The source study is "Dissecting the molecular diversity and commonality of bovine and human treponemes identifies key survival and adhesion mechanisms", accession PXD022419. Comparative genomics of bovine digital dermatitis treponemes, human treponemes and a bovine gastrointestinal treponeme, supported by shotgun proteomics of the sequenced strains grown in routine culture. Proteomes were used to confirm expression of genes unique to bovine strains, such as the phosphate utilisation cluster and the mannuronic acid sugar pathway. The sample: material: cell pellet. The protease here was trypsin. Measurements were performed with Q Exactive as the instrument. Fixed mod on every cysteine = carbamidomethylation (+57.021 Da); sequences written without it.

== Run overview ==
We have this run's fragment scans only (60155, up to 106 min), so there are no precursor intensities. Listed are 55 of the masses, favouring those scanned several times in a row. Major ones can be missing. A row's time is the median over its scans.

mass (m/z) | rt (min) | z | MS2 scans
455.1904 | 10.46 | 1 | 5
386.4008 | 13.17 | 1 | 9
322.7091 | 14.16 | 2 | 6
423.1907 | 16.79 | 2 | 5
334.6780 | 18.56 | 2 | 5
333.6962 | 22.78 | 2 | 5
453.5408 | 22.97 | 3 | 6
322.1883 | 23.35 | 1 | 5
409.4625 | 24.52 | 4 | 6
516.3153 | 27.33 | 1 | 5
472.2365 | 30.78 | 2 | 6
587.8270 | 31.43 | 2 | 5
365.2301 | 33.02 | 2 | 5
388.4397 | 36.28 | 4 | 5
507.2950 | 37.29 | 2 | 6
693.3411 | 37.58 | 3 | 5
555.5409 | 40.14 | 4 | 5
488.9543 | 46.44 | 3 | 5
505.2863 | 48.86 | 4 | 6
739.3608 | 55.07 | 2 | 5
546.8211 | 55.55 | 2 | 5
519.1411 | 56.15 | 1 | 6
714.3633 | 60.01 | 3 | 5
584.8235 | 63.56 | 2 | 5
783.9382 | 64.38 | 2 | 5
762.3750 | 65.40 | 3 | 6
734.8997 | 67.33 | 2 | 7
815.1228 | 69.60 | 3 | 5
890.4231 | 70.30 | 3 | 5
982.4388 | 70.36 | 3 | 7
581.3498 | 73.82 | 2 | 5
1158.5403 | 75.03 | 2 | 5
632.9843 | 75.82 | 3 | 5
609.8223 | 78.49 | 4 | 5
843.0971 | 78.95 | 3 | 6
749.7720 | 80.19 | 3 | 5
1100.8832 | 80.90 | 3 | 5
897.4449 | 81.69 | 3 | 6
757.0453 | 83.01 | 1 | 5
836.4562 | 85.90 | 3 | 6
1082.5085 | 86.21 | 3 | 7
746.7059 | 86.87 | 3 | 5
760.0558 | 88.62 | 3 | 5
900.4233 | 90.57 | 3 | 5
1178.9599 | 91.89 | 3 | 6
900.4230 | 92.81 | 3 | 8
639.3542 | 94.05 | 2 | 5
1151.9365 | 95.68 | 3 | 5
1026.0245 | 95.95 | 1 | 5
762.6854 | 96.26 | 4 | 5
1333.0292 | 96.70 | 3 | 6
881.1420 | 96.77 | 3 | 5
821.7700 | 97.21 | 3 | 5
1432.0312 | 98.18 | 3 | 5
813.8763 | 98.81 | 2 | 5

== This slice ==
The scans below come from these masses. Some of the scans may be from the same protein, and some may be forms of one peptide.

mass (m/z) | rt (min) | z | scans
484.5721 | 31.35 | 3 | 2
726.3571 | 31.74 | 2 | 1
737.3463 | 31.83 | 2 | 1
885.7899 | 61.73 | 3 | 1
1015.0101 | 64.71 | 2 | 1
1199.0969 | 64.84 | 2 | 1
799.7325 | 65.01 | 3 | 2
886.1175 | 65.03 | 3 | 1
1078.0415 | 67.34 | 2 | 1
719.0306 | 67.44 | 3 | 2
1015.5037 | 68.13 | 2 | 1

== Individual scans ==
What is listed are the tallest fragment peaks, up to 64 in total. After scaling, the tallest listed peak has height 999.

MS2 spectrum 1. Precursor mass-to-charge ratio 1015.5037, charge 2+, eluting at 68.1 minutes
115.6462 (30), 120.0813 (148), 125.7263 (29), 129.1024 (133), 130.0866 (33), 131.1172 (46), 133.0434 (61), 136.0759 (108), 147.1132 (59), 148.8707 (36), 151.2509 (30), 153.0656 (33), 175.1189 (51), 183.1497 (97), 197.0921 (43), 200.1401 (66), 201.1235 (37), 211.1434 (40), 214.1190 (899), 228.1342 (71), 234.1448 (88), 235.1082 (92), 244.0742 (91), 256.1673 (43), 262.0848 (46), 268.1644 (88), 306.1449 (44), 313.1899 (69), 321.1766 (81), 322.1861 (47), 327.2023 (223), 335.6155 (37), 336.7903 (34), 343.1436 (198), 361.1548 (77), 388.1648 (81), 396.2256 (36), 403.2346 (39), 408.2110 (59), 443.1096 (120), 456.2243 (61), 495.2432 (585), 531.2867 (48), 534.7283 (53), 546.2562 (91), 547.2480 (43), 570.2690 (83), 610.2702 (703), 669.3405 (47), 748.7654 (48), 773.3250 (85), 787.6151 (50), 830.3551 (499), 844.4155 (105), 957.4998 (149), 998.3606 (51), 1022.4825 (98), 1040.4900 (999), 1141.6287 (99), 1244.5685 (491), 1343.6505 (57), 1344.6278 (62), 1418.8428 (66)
Candidate peptides: {"VNICTVVGFPLGYN[Deamidated]SSSSK": "99%"}
Protein: Deoxyribose-phosphate aldolase (deoC, A0AAE6IUU8, Treponema phagedenis)
Peak identities: 147.1132 y1, 234.1448 y2, 321.1766 y3, 408.2110 y4, 495.2432 y5, 610.2702 y6, 773.3250 y7, 830.3551 y8, 1040.4900 y10, 1244.5685 y12, 1343.6505 y13, 214.1190 b2, 327.2023 b3, 129.1024 y1-H2O, 130.0866 y1-NH3, 1022.4825 y10-H2O, 197.0921 b2-NH3, 570.2690 b5-H2O, 669.3405 b6-H2O, 183.1497 internal PL-CO, 200.1401 internal NI-CO, 201.1235 internal TV, 211.1434 internal PL, 228.1342 internal NI, 244.0742 internal CT-H2O, 256.1673 internal VVG, 262.0848 internal CT, 268.1644 internal PLG, 343.1436 internal CTV-H2O, 361.1548 internal CTV, 388.1648 internal NIC, 403.2346 internal VVGF, 546.2562 internal PLGYN[Deamidated], 120.0813 immonium F, 133.0434 immonium C(cam), 136.0759 immonium Y

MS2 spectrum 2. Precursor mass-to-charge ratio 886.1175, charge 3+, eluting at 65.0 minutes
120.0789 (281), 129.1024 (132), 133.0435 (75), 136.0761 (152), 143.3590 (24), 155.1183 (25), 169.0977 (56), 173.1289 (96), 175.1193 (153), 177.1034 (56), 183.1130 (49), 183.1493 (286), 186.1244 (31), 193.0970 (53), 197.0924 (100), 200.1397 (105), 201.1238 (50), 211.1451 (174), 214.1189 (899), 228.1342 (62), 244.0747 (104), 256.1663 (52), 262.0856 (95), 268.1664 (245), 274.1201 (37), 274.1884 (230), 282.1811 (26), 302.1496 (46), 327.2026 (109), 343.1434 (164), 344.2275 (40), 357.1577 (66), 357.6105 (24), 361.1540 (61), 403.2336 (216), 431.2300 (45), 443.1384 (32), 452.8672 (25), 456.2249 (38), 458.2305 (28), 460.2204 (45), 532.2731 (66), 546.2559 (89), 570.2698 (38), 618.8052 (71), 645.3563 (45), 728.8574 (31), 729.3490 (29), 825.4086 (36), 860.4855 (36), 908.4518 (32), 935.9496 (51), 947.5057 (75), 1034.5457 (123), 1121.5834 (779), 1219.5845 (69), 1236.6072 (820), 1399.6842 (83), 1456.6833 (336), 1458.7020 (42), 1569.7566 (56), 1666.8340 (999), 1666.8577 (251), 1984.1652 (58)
Compared with scan 1, the neutral mass is about 626.34 Da heavier. The peaks in common include that scan's b2 and b3. Shifted by that mass: scan 1's y2 to 860.4855 (y7 here), y3 to 947.5057 (y8 here), y4 to 1034.5457 (y9 here), y5 to 1121.5834 (y10 here), y6 to 1236.6072 (y11 here).
Candidate peptides: {"VNICTVVGFPLGYN[Deamidated]SSSSKLEEVR": "99%"}
Protein: Deoxyribose-phosphate aldolase (deoC, A0AAE6IUU8, Treponema phagedenis)
Peak identities: 175.1193 y1, 274.1884 y2, 403.2336 y3, 532.2731 y4, 645.3563 y5, 860.4855 y7, 947.5057 y8, 1034.5457 y9, 1121.5834 y10, 1236.6072 y11, 618.8052 y11²⁺, 1399.6842 y12, 1456.6833 y13, 728.8574 y13²⁺, 1569.7566 y14, 1666.8340 y15, 935.9496 y17²⁺, 214.1189 b2, 327.2026 b3, 1219.5845 y11-NH3, 825.4086 y15-NH3²⁺, 197.0924 b2-NH3, 570.2698 b5-H2O, 186.1244 a2, 173.1289 internal TV-CO, 183.1130 internal TV-H2O, 183.1493 internal PL-CO, 200.1397 internal NI-CO, 201.1238 internal TV, 211.1451 internal PL, 228.1342 internal NI, 244.0747 internal CT-H2O, 256.1663 internal VVG, 262.0856 internal CT, 268.1664 internal PLG, 274.1201 internal IC, 302.1496 internal GFP, 343.1434 internal CTV-H2O, 361.1540 internal CTV, 431.2300 internal PLGY, 460.2204 internal CTVV, 546.2559 internal PLGYN[Deamidated], 120.0789 immonium F, 133.0435 immonium C(cam), 136.0761 immonium Y

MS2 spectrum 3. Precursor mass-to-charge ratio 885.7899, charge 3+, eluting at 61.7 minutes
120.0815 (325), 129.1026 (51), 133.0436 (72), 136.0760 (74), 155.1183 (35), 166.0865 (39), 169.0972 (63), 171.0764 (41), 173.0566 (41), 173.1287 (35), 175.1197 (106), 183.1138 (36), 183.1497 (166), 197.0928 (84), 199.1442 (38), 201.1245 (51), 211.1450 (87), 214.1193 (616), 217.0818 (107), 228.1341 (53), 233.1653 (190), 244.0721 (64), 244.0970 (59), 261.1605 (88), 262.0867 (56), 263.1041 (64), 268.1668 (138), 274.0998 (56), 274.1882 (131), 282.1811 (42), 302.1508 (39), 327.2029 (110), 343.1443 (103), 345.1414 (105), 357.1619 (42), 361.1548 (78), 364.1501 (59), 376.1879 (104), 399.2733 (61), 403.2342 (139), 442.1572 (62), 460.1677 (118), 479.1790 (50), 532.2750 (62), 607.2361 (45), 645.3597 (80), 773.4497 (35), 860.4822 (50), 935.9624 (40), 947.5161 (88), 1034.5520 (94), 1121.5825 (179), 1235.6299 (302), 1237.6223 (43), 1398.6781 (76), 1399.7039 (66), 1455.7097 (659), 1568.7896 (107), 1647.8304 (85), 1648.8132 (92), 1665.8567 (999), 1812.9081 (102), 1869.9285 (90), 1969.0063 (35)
Relative to scan 2, this peptide measures about 0.98 Da lighter. The peaks in common include scan 2's y2, y3, y4, y5, y7, y8, y9 and y10. Moved by the same mass: scan 2's y11 to 1235.6299, y12 to 1398.6781, y13 to 1455.7097, y14 to 1568.7896, y15 to 1665.8567.
Candidate peptides: {"VNICTVVGFPLGYNSSSSKLEEVR": "99%"}
Protein: Deoxyribose-phosphate aldolase (deoC, A0AAE6IUU8, Treponema phagedenis)
Peak identities: 175.1197 y1, 274.1882 y2, 403.2342 y3, 532.2750 y4, 645.3597 y5, 773.4497 y6, 860.4822 y7, 947.5161 y8, 1034.5520 y9, 1121.5825 y10, 1235.6299 y11, 1398.6781 y12, 1455.7097 y13, 1568.7896 y14, 1665.8567 y15, 1812.9081 y16, 1869.9285 y17, 1969.0063 y18, 214.1193 b2, 327.2029 b3, 1647.8304 y15-H2O, 1648.8132 y15-NH3, 197.0928 b2-NH3, 173.1287 internal TV-CO, 183.1138 internal TV-H2O, 183.1497 internal PL-CO, 199.1442 internal VV, 201.1245 internal TV, 211.1450 internal PL, 228.1341 internal NI, 262.0867 internal CT, 268.1668 internal PLG, 302.1508 internal GFP, 343.1443 internal CTV-H2O, 361.1548 internal CTV, 120.0815 immonium F, 133.0436 immonium C(cam), 136.0760 immonium Y

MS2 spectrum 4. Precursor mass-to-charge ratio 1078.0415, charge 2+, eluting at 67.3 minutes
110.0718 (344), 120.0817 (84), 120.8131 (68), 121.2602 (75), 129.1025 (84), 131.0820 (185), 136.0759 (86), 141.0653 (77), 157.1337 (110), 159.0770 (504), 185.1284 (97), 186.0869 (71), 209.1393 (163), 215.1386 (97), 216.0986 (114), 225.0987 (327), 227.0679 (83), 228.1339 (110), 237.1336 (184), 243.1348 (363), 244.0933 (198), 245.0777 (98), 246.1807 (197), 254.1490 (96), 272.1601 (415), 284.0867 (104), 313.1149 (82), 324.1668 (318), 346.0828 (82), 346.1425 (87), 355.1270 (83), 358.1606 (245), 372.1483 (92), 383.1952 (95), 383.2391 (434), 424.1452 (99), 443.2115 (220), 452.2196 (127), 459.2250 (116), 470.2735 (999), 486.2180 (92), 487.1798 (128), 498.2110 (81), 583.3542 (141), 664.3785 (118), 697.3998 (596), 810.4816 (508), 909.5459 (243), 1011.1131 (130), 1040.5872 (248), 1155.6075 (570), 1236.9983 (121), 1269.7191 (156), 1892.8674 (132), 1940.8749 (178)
Candidate peptides: {"SALEDGANEIDMVINISHVK": "99%"}
Protein: Deoxyribose-phosphate aldolase (deoC, A0AAE6IUU8, Treponema phagedenis)
Peak identities: 246.1807 y2, 383.2391 y3, 470.2735 y4, 583.3542 y5, 697.3998 y6, 810.4816 y7, 909.5459 y8, 1040.5872 y9, 1155.6075 y10, 159.0770 b2, 272.1601 b3, 129.1025 y1-H2O, 141.0653 b2-H2O, 254.1490 b3-H2O, 383.1952 b4-H2O, 498.2110 b5-H2O, 1892.8674 b18-NH3, 131.0820 a2, 157.1337 internal AL-CO, 185.1284 internal AL, 186.0869 internal AN, 209.1393 internal HV-CO, 215.1386 internal LE-CO, 216.0986 internal NE-CO, 225.0987 internal SH, 227.0679 internal ED-H2O, 228.1339 internal IN, 237.1336 internal HV, 243.1348 internal LE, 244.0933 internal NE, 245.0777 internal ED, 324.1668 internal SHV, 346.1425 internal DMV, 358.1606 internal LED, 372.1483 internal GANE, 459.2250 internal IDMV, 110.0718 immonium H

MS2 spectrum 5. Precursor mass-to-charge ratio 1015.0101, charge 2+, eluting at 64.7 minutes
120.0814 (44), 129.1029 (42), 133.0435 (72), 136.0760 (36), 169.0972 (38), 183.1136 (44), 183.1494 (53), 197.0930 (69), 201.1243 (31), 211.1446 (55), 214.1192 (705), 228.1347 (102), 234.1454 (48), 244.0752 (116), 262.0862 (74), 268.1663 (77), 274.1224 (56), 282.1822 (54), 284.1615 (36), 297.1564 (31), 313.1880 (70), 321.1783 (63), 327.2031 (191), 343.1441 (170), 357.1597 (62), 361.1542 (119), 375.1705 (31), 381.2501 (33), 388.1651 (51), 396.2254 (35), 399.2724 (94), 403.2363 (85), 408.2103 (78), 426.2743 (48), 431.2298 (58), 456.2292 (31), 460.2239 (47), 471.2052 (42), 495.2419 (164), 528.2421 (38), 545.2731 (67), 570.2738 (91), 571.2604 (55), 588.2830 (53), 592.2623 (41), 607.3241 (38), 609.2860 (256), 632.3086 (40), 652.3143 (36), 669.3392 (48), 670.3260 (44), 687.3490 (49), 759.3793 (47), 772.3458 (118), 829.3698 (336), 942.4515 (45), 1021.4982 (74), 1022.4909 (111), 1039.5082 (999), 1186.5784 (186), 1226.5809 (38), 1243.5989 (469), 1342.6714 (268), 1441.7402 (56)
Relative to scan 1, the neutral mass is about 0.99 Da lighter. The peaks in common include that scan's b2, b3, y2, y3, y4 and y5. Moved by the same mass: scan 1's y6 to 609.2860, y7 to 772.3458, y8 to 829.3698, y10 to 1039.5082, y12 to 1243.5989.
Candidate peptides: {"VNICTVVGFPLGYNSSSSK": "99%"}
Protein: Deoxyribose-phosphate aldolase (deoC, A0AAE6IUU8, Treponema phagedenis)
Peak identities: 234.1454 y2, 321.1783 y3, 408.2103 y4, 495.2419 y5, 609.2860 y6, 772.3458 y7, 829.3698 y8, 942.4515 y9, 1039.5082 y10, 1186.5784 y11, 1243.5989 y12, 1342.6714 y13, 1441.7402 y14, 214.1192 b2, 327.2031 b3, 588.2830 b5, 687.3490 b6, 129.1029 y1-H2O, 592.2623 y6-NH3, 1021.4982 y10-H2O, 1022.4909 y10-NH3, 1226.5809 y12-NH3, 197.0930 b2-NH3, 570.2738 b5-H2O, 571.2604 b5-NH3, 669.3392 b6-H2O, 670.3260 b6-NH3, 183.1136 internal TV-H2O, 183.1494 internal PL-CO, 201.1243 internal TV, 211.1446 internal PL, 228.1347 internal NI, 244.0752 internal CT-H2O, 262.0862 internal CT, 268.1663 internal PLG, 274.1224 internal IC, 343.1441 internal CTV-H2O, 357.1597 internal ICT-H2O, 361.1542 internal CTV, 375.1705 internal ICT, 388.1651 internal NIC, 403.2363 internal VVGF, 431.2298 internal PLGY, 460.2239 internal CTVV, 545.2731 internal PLGYN, 632.3086 internal PLGYNS, 120.0814 immonium F, 133.0435 immonium C(cam), 136.0760 immonium Y

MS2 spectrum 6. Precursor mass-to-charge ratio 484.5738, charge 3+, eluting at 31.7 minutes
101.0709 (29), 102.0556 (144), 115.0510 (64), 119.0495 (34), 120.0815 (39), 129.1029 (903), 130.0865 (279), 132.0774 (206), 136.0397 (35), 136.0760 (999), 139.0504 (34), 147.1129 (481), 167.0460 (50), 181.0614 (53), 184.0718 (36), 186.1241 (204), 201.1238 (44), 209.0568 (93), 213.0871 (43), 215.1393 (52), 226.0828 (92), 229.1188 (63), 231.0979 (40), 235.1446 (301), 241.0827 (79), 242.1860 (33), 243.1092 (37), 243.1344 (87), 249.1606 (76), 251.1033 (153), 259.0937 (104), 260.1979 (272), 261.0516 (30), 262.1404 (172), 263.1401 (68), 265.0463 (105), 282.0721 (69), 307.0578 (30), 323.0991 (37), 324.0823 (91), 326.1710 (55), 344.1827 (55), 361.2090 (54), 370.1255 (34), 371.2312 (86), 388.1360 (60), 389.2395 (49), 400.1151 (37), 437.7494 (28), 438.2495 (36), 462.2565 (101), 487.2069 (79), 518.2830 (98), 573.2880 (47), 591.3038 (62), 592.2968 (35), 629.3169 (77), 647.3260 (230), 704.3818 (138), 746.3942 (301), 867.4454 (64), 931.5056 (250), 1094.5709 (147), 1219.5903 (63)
Candidate peptides: {"NQDYGKVEEEIK": "99%"}
Protein: Deoxyribose-phosphate aldolase (deoC, A0AAE6IUU8, Treponema phagedenis)
Peak identities: 147.1129 y1, 260.1979 y2, 389.2395 y3, 518.2830 y4, 647.3260 y5, 746.3942 y6, 437.7494 y7²⁺, 931.5056 y8, 1094.5709 y9, 243.1092 b2, 129.1029 y1-H2O, 130.0865 y1-NH3, 242.1860 y2-H2O, 371.2312 y3-H2O, 629.3169 y5-H2O, 226.0828 b2-NH3, 186.1241 internal GK, 201.1238 internal VE-CO, 215.1393 internal EI-CO, 229.1188 internal VE, 231.0979 internal EE-CO, 241.0827 internal EE-H2O, 243.1344 internal EI, 259.0937 internal EE, 370.1255 internal EEE-H2O, 388.1360 internal EEE, 487.2069 internal VEEE, 101.0709 immonium Q, 102.0556 immonium E, 136.0760 immonium Y
Another precursor seems to contribute: VYIETVDK, charge 2, m/z 483.76; its peaks: 262.1404 y2, 263.1401 b2, 361.2090 y3, 462.2565 y4, 591.3038 y5, 704.3818 y6, 867.4454 y7

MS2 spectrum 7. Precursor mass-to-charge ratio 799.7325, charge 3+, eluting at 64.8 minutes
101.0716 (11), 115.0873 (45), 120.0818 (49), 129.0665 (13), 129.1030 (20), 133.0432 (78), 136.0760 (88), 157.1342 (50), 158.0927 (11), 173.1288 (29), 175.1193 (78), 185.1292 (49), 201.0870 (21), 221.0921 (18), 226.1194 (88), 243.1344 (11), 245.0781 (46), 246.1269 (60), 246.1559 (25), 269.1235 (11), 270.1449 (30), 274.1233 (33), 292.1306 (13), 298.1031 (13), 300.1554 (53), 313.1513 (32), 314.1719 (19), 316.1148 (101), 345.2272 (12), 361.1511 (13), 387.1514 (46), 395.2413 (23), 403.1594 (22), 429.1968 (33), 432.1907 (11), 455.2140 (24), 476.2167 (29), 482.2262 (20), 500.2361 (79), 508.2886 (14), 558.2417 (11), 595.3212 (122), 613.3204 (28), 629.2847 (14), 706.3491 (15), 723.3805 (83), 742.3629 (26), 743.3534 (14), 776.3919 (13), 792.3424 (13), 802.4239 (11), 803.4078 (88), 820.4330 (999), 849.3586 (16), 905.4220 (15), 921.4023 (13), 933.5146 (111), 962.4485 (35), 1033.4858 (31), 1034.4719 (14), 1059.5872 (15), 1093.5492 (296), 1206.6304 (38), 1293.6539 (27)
Candidate peptides: {"LADEAIEYGAASICIPQSYVAR": "99%"}
Protein: Deoxyribose-phosphate aldolase (deoC, A0AAE6IUU8, Treponema phagedenis)
Peak identities: 175.1193 y1, 246.1559 y2, 345.2272 y3, 508.2886 y4, 595.3212 y5, 723.3805 y6, 820.4330 y7, 933.5146 y8, 1093.5492 y9, 1206.6304 y10, 1293.6539 y11, 185.1292 b2, 300.1554 b3, 429.1968 b4, 500.2361 b5, 613.3204 b6, 742.3629 b7, 905.4220 b8, 962.4485 b9, 1033.4858 b10, 158.0927 y1-NH3, 706.3491 y6-NH3, 802.4239 y7-H2O, 803.4078 y7-NH3, 482.2262 b5-H2O, 157.1342 a2, 129.0665 internal GA, 201.0870 internal EA, 221.0921 internal YG, 226.1194 internal PQ, 243.1344 internal IE, 245.0781 internal DE, 246.1269 internal IC-CO, 274.1233 internal IC, 292.1306 internal YGA, 298.1031 internal ADE-H2O, 313.1513 internal PQS, 314.1719 internal EAI, 316.1148 internal ADE, 387.1514 internal ADEA, 432.1907 internal ASIC, 476.2167 internal PQSY, 101.0716 immonium Q, 133.0432 immonium C(cam), 136.0760 immonium Y

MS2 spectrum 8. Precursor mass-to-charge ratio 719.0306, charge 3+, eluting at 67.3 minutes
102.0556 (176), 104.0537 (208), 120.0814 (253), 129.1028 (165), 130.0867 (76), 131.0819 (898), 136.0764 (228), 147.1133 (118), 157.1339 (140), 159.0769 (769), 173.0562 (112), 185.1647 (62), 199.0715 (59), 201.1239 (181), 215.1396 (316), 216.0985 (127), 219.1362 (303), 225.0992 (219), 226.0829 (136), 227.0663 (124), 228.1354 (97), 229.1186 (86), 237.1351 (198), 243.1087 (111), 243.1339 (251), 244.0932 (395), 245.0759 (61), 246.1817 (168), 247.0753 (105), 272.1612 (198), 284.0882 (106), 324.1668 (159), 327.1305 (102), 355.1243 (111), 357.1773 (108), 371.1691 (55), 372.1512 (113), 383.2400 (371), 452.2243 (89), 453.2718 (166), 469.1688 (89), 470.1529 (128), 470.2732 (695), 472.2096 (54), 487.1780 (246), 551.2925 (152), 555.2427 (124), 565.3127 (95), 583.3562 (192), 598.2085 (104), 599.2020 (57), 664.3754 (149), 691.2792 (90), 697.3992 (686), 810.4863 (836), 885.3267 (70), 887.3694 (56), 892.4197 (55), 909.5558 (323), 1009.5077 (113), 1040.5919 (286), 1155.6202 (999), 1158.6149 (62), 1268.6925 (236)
Same neutral mass as scan 4, in a different charge state and at about the same time. The peaks in common include that scan's y3, y4, y5, y6, y7, y8, y9 and y10.
Candidate peptides: {"SALEDGANEIDMVINISHVK": "99%"}
Protein: Deoxyribose-phosphate aldolase (deoC, A0AAE6IUU8, Treponema phagedenis)
Peak identities: 147.1133 y1, 246.1817 y2, 383.2400 y3, 470.2732 y4, 583.3562 y5, 697.3992 y6, 810.4863 y7, 909.5558 y8, 1040.5919 y9, 1155.6202 y10, 1268.6925 y11, 159.0769 b2, 272.1612 b3, 887.3694 b9, 129.1028 y1-H2O, 130.0867 y1-NH3, 555.2427 b6-H2O, 131.0819 a2, 173.0562 internal DG, 201.1239 internal IS, 215.1396 internal LE-CO, 216.0985 internal NE-CO, 225.0992 internal SH, 226.0829 internal NE-H2O, 227.0663 internal ED-H2O, 228.1354 internal IN, 229.1186 internal ID, 237.1351 internal HV, 243.1087 internal GAN, 243.1339 internal LE, 244.0932 internal NE, 245.0759 internal ED, 247.0753 internal DM, 324.1668 internal SHV, 357.1773 internal NEI, 372.1512 internal GANE, 452.2243 internal NISH, 102.0556 immonium E, 104.0537 immonium M

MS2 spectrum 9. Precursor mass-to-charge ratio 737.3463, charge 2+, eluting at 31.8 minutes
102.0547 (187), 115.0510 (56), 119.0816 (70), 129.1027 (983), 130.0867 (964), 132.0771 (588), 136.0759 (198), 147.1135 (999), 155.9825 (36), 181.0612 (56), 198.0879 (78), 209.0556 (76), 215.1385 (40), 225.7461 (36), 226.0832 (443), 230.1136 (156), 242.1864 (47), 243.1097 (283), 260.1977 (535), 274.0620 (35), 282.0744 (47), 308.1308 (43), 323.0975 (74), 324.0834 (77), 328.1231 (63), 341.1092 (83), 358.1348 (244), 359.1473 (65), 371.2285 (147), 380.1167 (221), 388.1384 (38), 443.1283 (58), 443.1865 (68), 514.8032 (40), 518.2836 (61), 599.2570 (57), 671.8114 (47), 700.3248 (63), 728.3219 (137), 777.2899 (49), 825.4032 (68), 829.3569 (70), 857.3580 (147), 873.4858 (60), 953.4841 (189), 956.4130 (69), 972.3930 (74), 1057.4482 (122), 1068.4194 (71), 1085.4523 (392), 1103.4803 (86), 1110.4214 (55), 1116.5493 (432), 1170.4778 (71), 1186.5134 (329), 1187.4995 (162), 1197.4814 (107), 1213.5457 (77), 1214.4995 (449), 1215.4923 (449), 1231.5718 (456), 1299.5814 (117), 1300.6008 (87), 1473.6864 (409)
Relative to scan 6, the neutral mass is about 21.98 Da heavier. Recurring here: scan 6's b2, y1, y2 and y4. Moved by the same mass: scan 6's y8 to 953.4841, y9 to 1116.5493.
Candidate peptides: {"NQDYGKVEEEIK, carrying a sodium ion in place of a proton (+21.982 Da) at an undetermined site": "90%"}
Protein: Deoxyribose-phosphate aldolase (deoC, A0AAE6IUU8, Treponema phagedenis)
Peak identities: 147.1135 y1, 260.1977 y2, 518.2836 y4, 953.4841 y8, 1116.5493 y9, 1231.5718 y10, 243.1097 b2, 358.1348 b3, 956.4130 b8, 1085.4523 b9, 1214.4995 b10, 129.1027 y1-H2O, 130.0867 y1-NH3, 242.1864 y2-H2O, 371.2285 y3-H2O, 671.8114 y11-NH3²⁺, 226.0832 b2-NH3, 341.1092 b3-NH3, 1068.4194 b9-NH3, 1197.4814 b10-NH3, 1473.6864 precursor, 102.0547 immonium E, 136.0759 immonium Y, 1215.4923 b10 iso1

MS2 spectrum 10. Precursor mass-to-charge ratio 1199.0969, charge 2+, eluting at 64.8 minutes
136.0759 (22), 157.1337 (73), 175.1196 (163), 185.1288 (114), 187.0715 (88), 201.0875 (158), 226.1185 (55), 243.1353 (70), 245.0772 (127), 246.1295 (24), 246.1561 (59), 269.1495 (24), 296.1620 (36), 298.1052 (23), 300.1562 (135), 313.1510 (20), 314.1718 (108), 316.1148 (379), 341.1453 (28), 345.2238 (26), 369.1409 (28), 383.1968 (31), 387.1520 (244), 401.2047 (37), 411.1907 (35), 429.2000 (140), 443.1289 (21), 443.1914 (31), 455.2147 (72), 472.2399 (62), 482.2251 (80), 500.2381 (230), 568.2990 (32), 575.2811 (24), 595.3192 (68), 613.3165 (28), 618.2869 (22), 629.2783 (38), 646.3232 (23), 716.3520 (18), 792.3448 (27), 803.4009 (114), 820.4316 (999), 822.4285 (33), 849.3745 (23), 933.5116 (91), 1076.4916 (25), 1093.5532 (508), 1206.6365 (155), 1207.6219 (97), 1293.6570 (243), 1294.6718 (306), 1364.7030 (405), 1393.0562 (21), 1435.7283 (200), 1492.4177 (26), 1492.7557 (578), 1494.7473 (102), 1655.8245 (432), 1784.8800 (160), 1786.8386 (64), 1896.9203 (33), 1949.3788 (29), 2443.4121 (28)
Same neutral mass as scan 7, at another charge and at about the same time. Recurring here: that scan's y2, y3, y5, y7, y8, y9, y10 and y11.
Candidate peptides: {"LADEAIEYGAASICIPQSYVAR": "99%"}
Protein: Deoxyribose-phosphate aldolase (deoC, A0AAE6IUU8, Treponema phagedenis)
Peak identities: 175.1196 y1, 246.1561 y2, 345.2238 y3, 595.3192 y5, 820.4316 y7, 933.5116 y8, 1093.5532 y9, 1206.6365 y10, 1293.6570 y11, 1364.7030 y12, 1435.7283 y13, 1492.7557 y14, 1655.8245 y15, 1784.8800 y16, 185.1288 b2, 300.1562 b3, 429.2000 b4, 500.2381 b5, 613.3165 b6, 803.4009 y7-NH3, 411.1907 b4-H2O, 482.2251 b5-H2O, 157.1337 a2, 401.2047 a4, 472.2399 a5, 187.0715 internal AD, 201.0875 internal EA, 226.1185 internal PQ, 243.1353 internal IE, 245.0772 internal DE, 296.1620 internal EAI-H2O, 298.1052 internal ADE-H2O, 313.1510 internal PQS, 314.1718 internal EAI, 316.1148 internal ADE, 387.1520 internal ADEA, 575.2811 internal PQSYV, 646.3232 internal PQSYVA, 136.0759 immonium Y

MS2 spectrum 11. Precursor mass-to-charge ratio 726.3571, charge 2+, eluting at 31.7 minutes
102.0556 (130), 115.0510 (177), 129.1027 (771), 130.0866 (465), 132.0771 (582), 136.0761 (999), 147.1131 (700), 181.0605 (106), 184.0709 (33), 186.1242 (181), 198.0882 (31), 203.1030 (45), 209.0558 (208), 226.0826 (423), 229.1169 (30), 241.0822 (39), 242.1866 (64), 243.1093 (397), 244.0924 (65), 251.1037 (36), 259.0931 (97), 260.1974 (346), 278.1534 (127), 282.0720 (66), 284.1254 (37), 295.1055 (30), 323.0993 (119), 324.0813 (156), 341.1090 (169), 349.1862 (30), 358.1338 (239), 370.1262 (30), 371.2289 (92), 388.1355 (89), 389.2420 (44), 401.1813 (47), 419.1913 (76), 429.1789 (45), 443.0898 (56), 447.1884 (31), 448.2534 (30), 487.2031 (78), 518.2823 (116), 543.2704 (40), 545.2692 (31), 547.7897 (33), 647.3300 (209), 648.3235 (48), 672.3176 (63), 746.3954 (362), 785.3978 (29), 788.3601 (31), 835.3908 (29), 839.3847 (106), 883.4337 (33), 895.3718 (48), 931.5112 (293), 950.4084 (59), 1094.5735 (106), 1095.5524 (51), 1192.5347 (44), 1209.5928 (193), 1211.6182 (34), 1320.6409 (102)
Same neutral mass as scan 6, in a different charge state and at about the same time. Recurring here: that scan's y1, y2, y3, y4, y5, y6, y8 and y9.
Candidate peptides: {"NQDYGKVEEEIK": "99%"}
Protein: Deoxyribose-phosphate aldolase (deoC, A0AAE6IUU8, Treponema phagedenis)
Peak identities: 147.1131 y1, 260.1974 y2, 389.2420 y3, 518.2823 y4, 647.3300 y5, 746.3954 y6, 931.5112 y8, 1094.5735 y9, 547.7897 y9²⁺, 1209.5928 y10, 243.1093 b2, 358.1338 b3, 129.1027 y1-H2O, 130.0866 y1-NH3, 242.1866 y2-H2O, 371.2289 y3-H2O, 1320.6409 y11-NH3, 226.0826 b2-NH3, 341.1090 b3-NH3, 788.3601 b7-NH3, 186.1242 internal GK, 229.1169 internal VE, 241.0822 internal EE-H2O, 244.0924 internal QD, 259.0931 internal EE, 349.1862 internal YGK, 370.1262 internal EEE-H2O, 388.1355 internal EEE, 448.2534 internal YGKV, 487.2031 internal VEEE, 102.0556 immonium E, 136.0761 immonium Y

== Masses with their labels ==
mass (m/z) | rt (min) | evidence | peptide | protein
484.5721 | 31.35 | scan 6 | NQDYGKVEEEIK | deoC
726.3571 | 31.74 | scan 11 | NQDYGKVEEEIK | deoC
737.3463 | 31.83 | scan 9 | NQDYGKVEEEIK plus a sodium ion in place of a proton (+21.982 Da), site not determined | deoC
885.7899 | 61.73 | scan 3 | VNICTVVGFPLGYNSSSSKLEEVR | deoC
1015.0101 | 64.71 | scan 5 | VNICTVVGFPLGYNSSSSK | deoC
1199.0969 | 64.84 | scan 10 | LADEAIEYGAASICIPQSYVAR | deoC
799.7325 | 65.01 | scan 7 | LADEAIEYGAASICIPQSYVAR | deoC
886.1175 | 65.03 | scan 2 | VNICTVVGFPLGYN[Deamidated]SSSSKLEEVR | deoC
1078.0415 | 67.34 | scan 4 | SALEDGANEIDMVINISHVK | deoC
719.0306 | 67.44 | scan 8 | SALEDGANEIDMVINISHVK | deoC
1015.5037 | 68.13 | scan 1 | VNICTVVGFPLGYN[Deamidated]SSSSK | deoC

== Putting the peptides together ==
- Scans 1, 2, 3, 4, 5, 6, 7, 8, 9, 10 and 11: 5 peptides of Deoxyribose-phosphate aldolase (deoC, A0AAE6IUU8, Treponema phagedenis). These scans cover residues 27-48 and 57-112 of its 222 residues.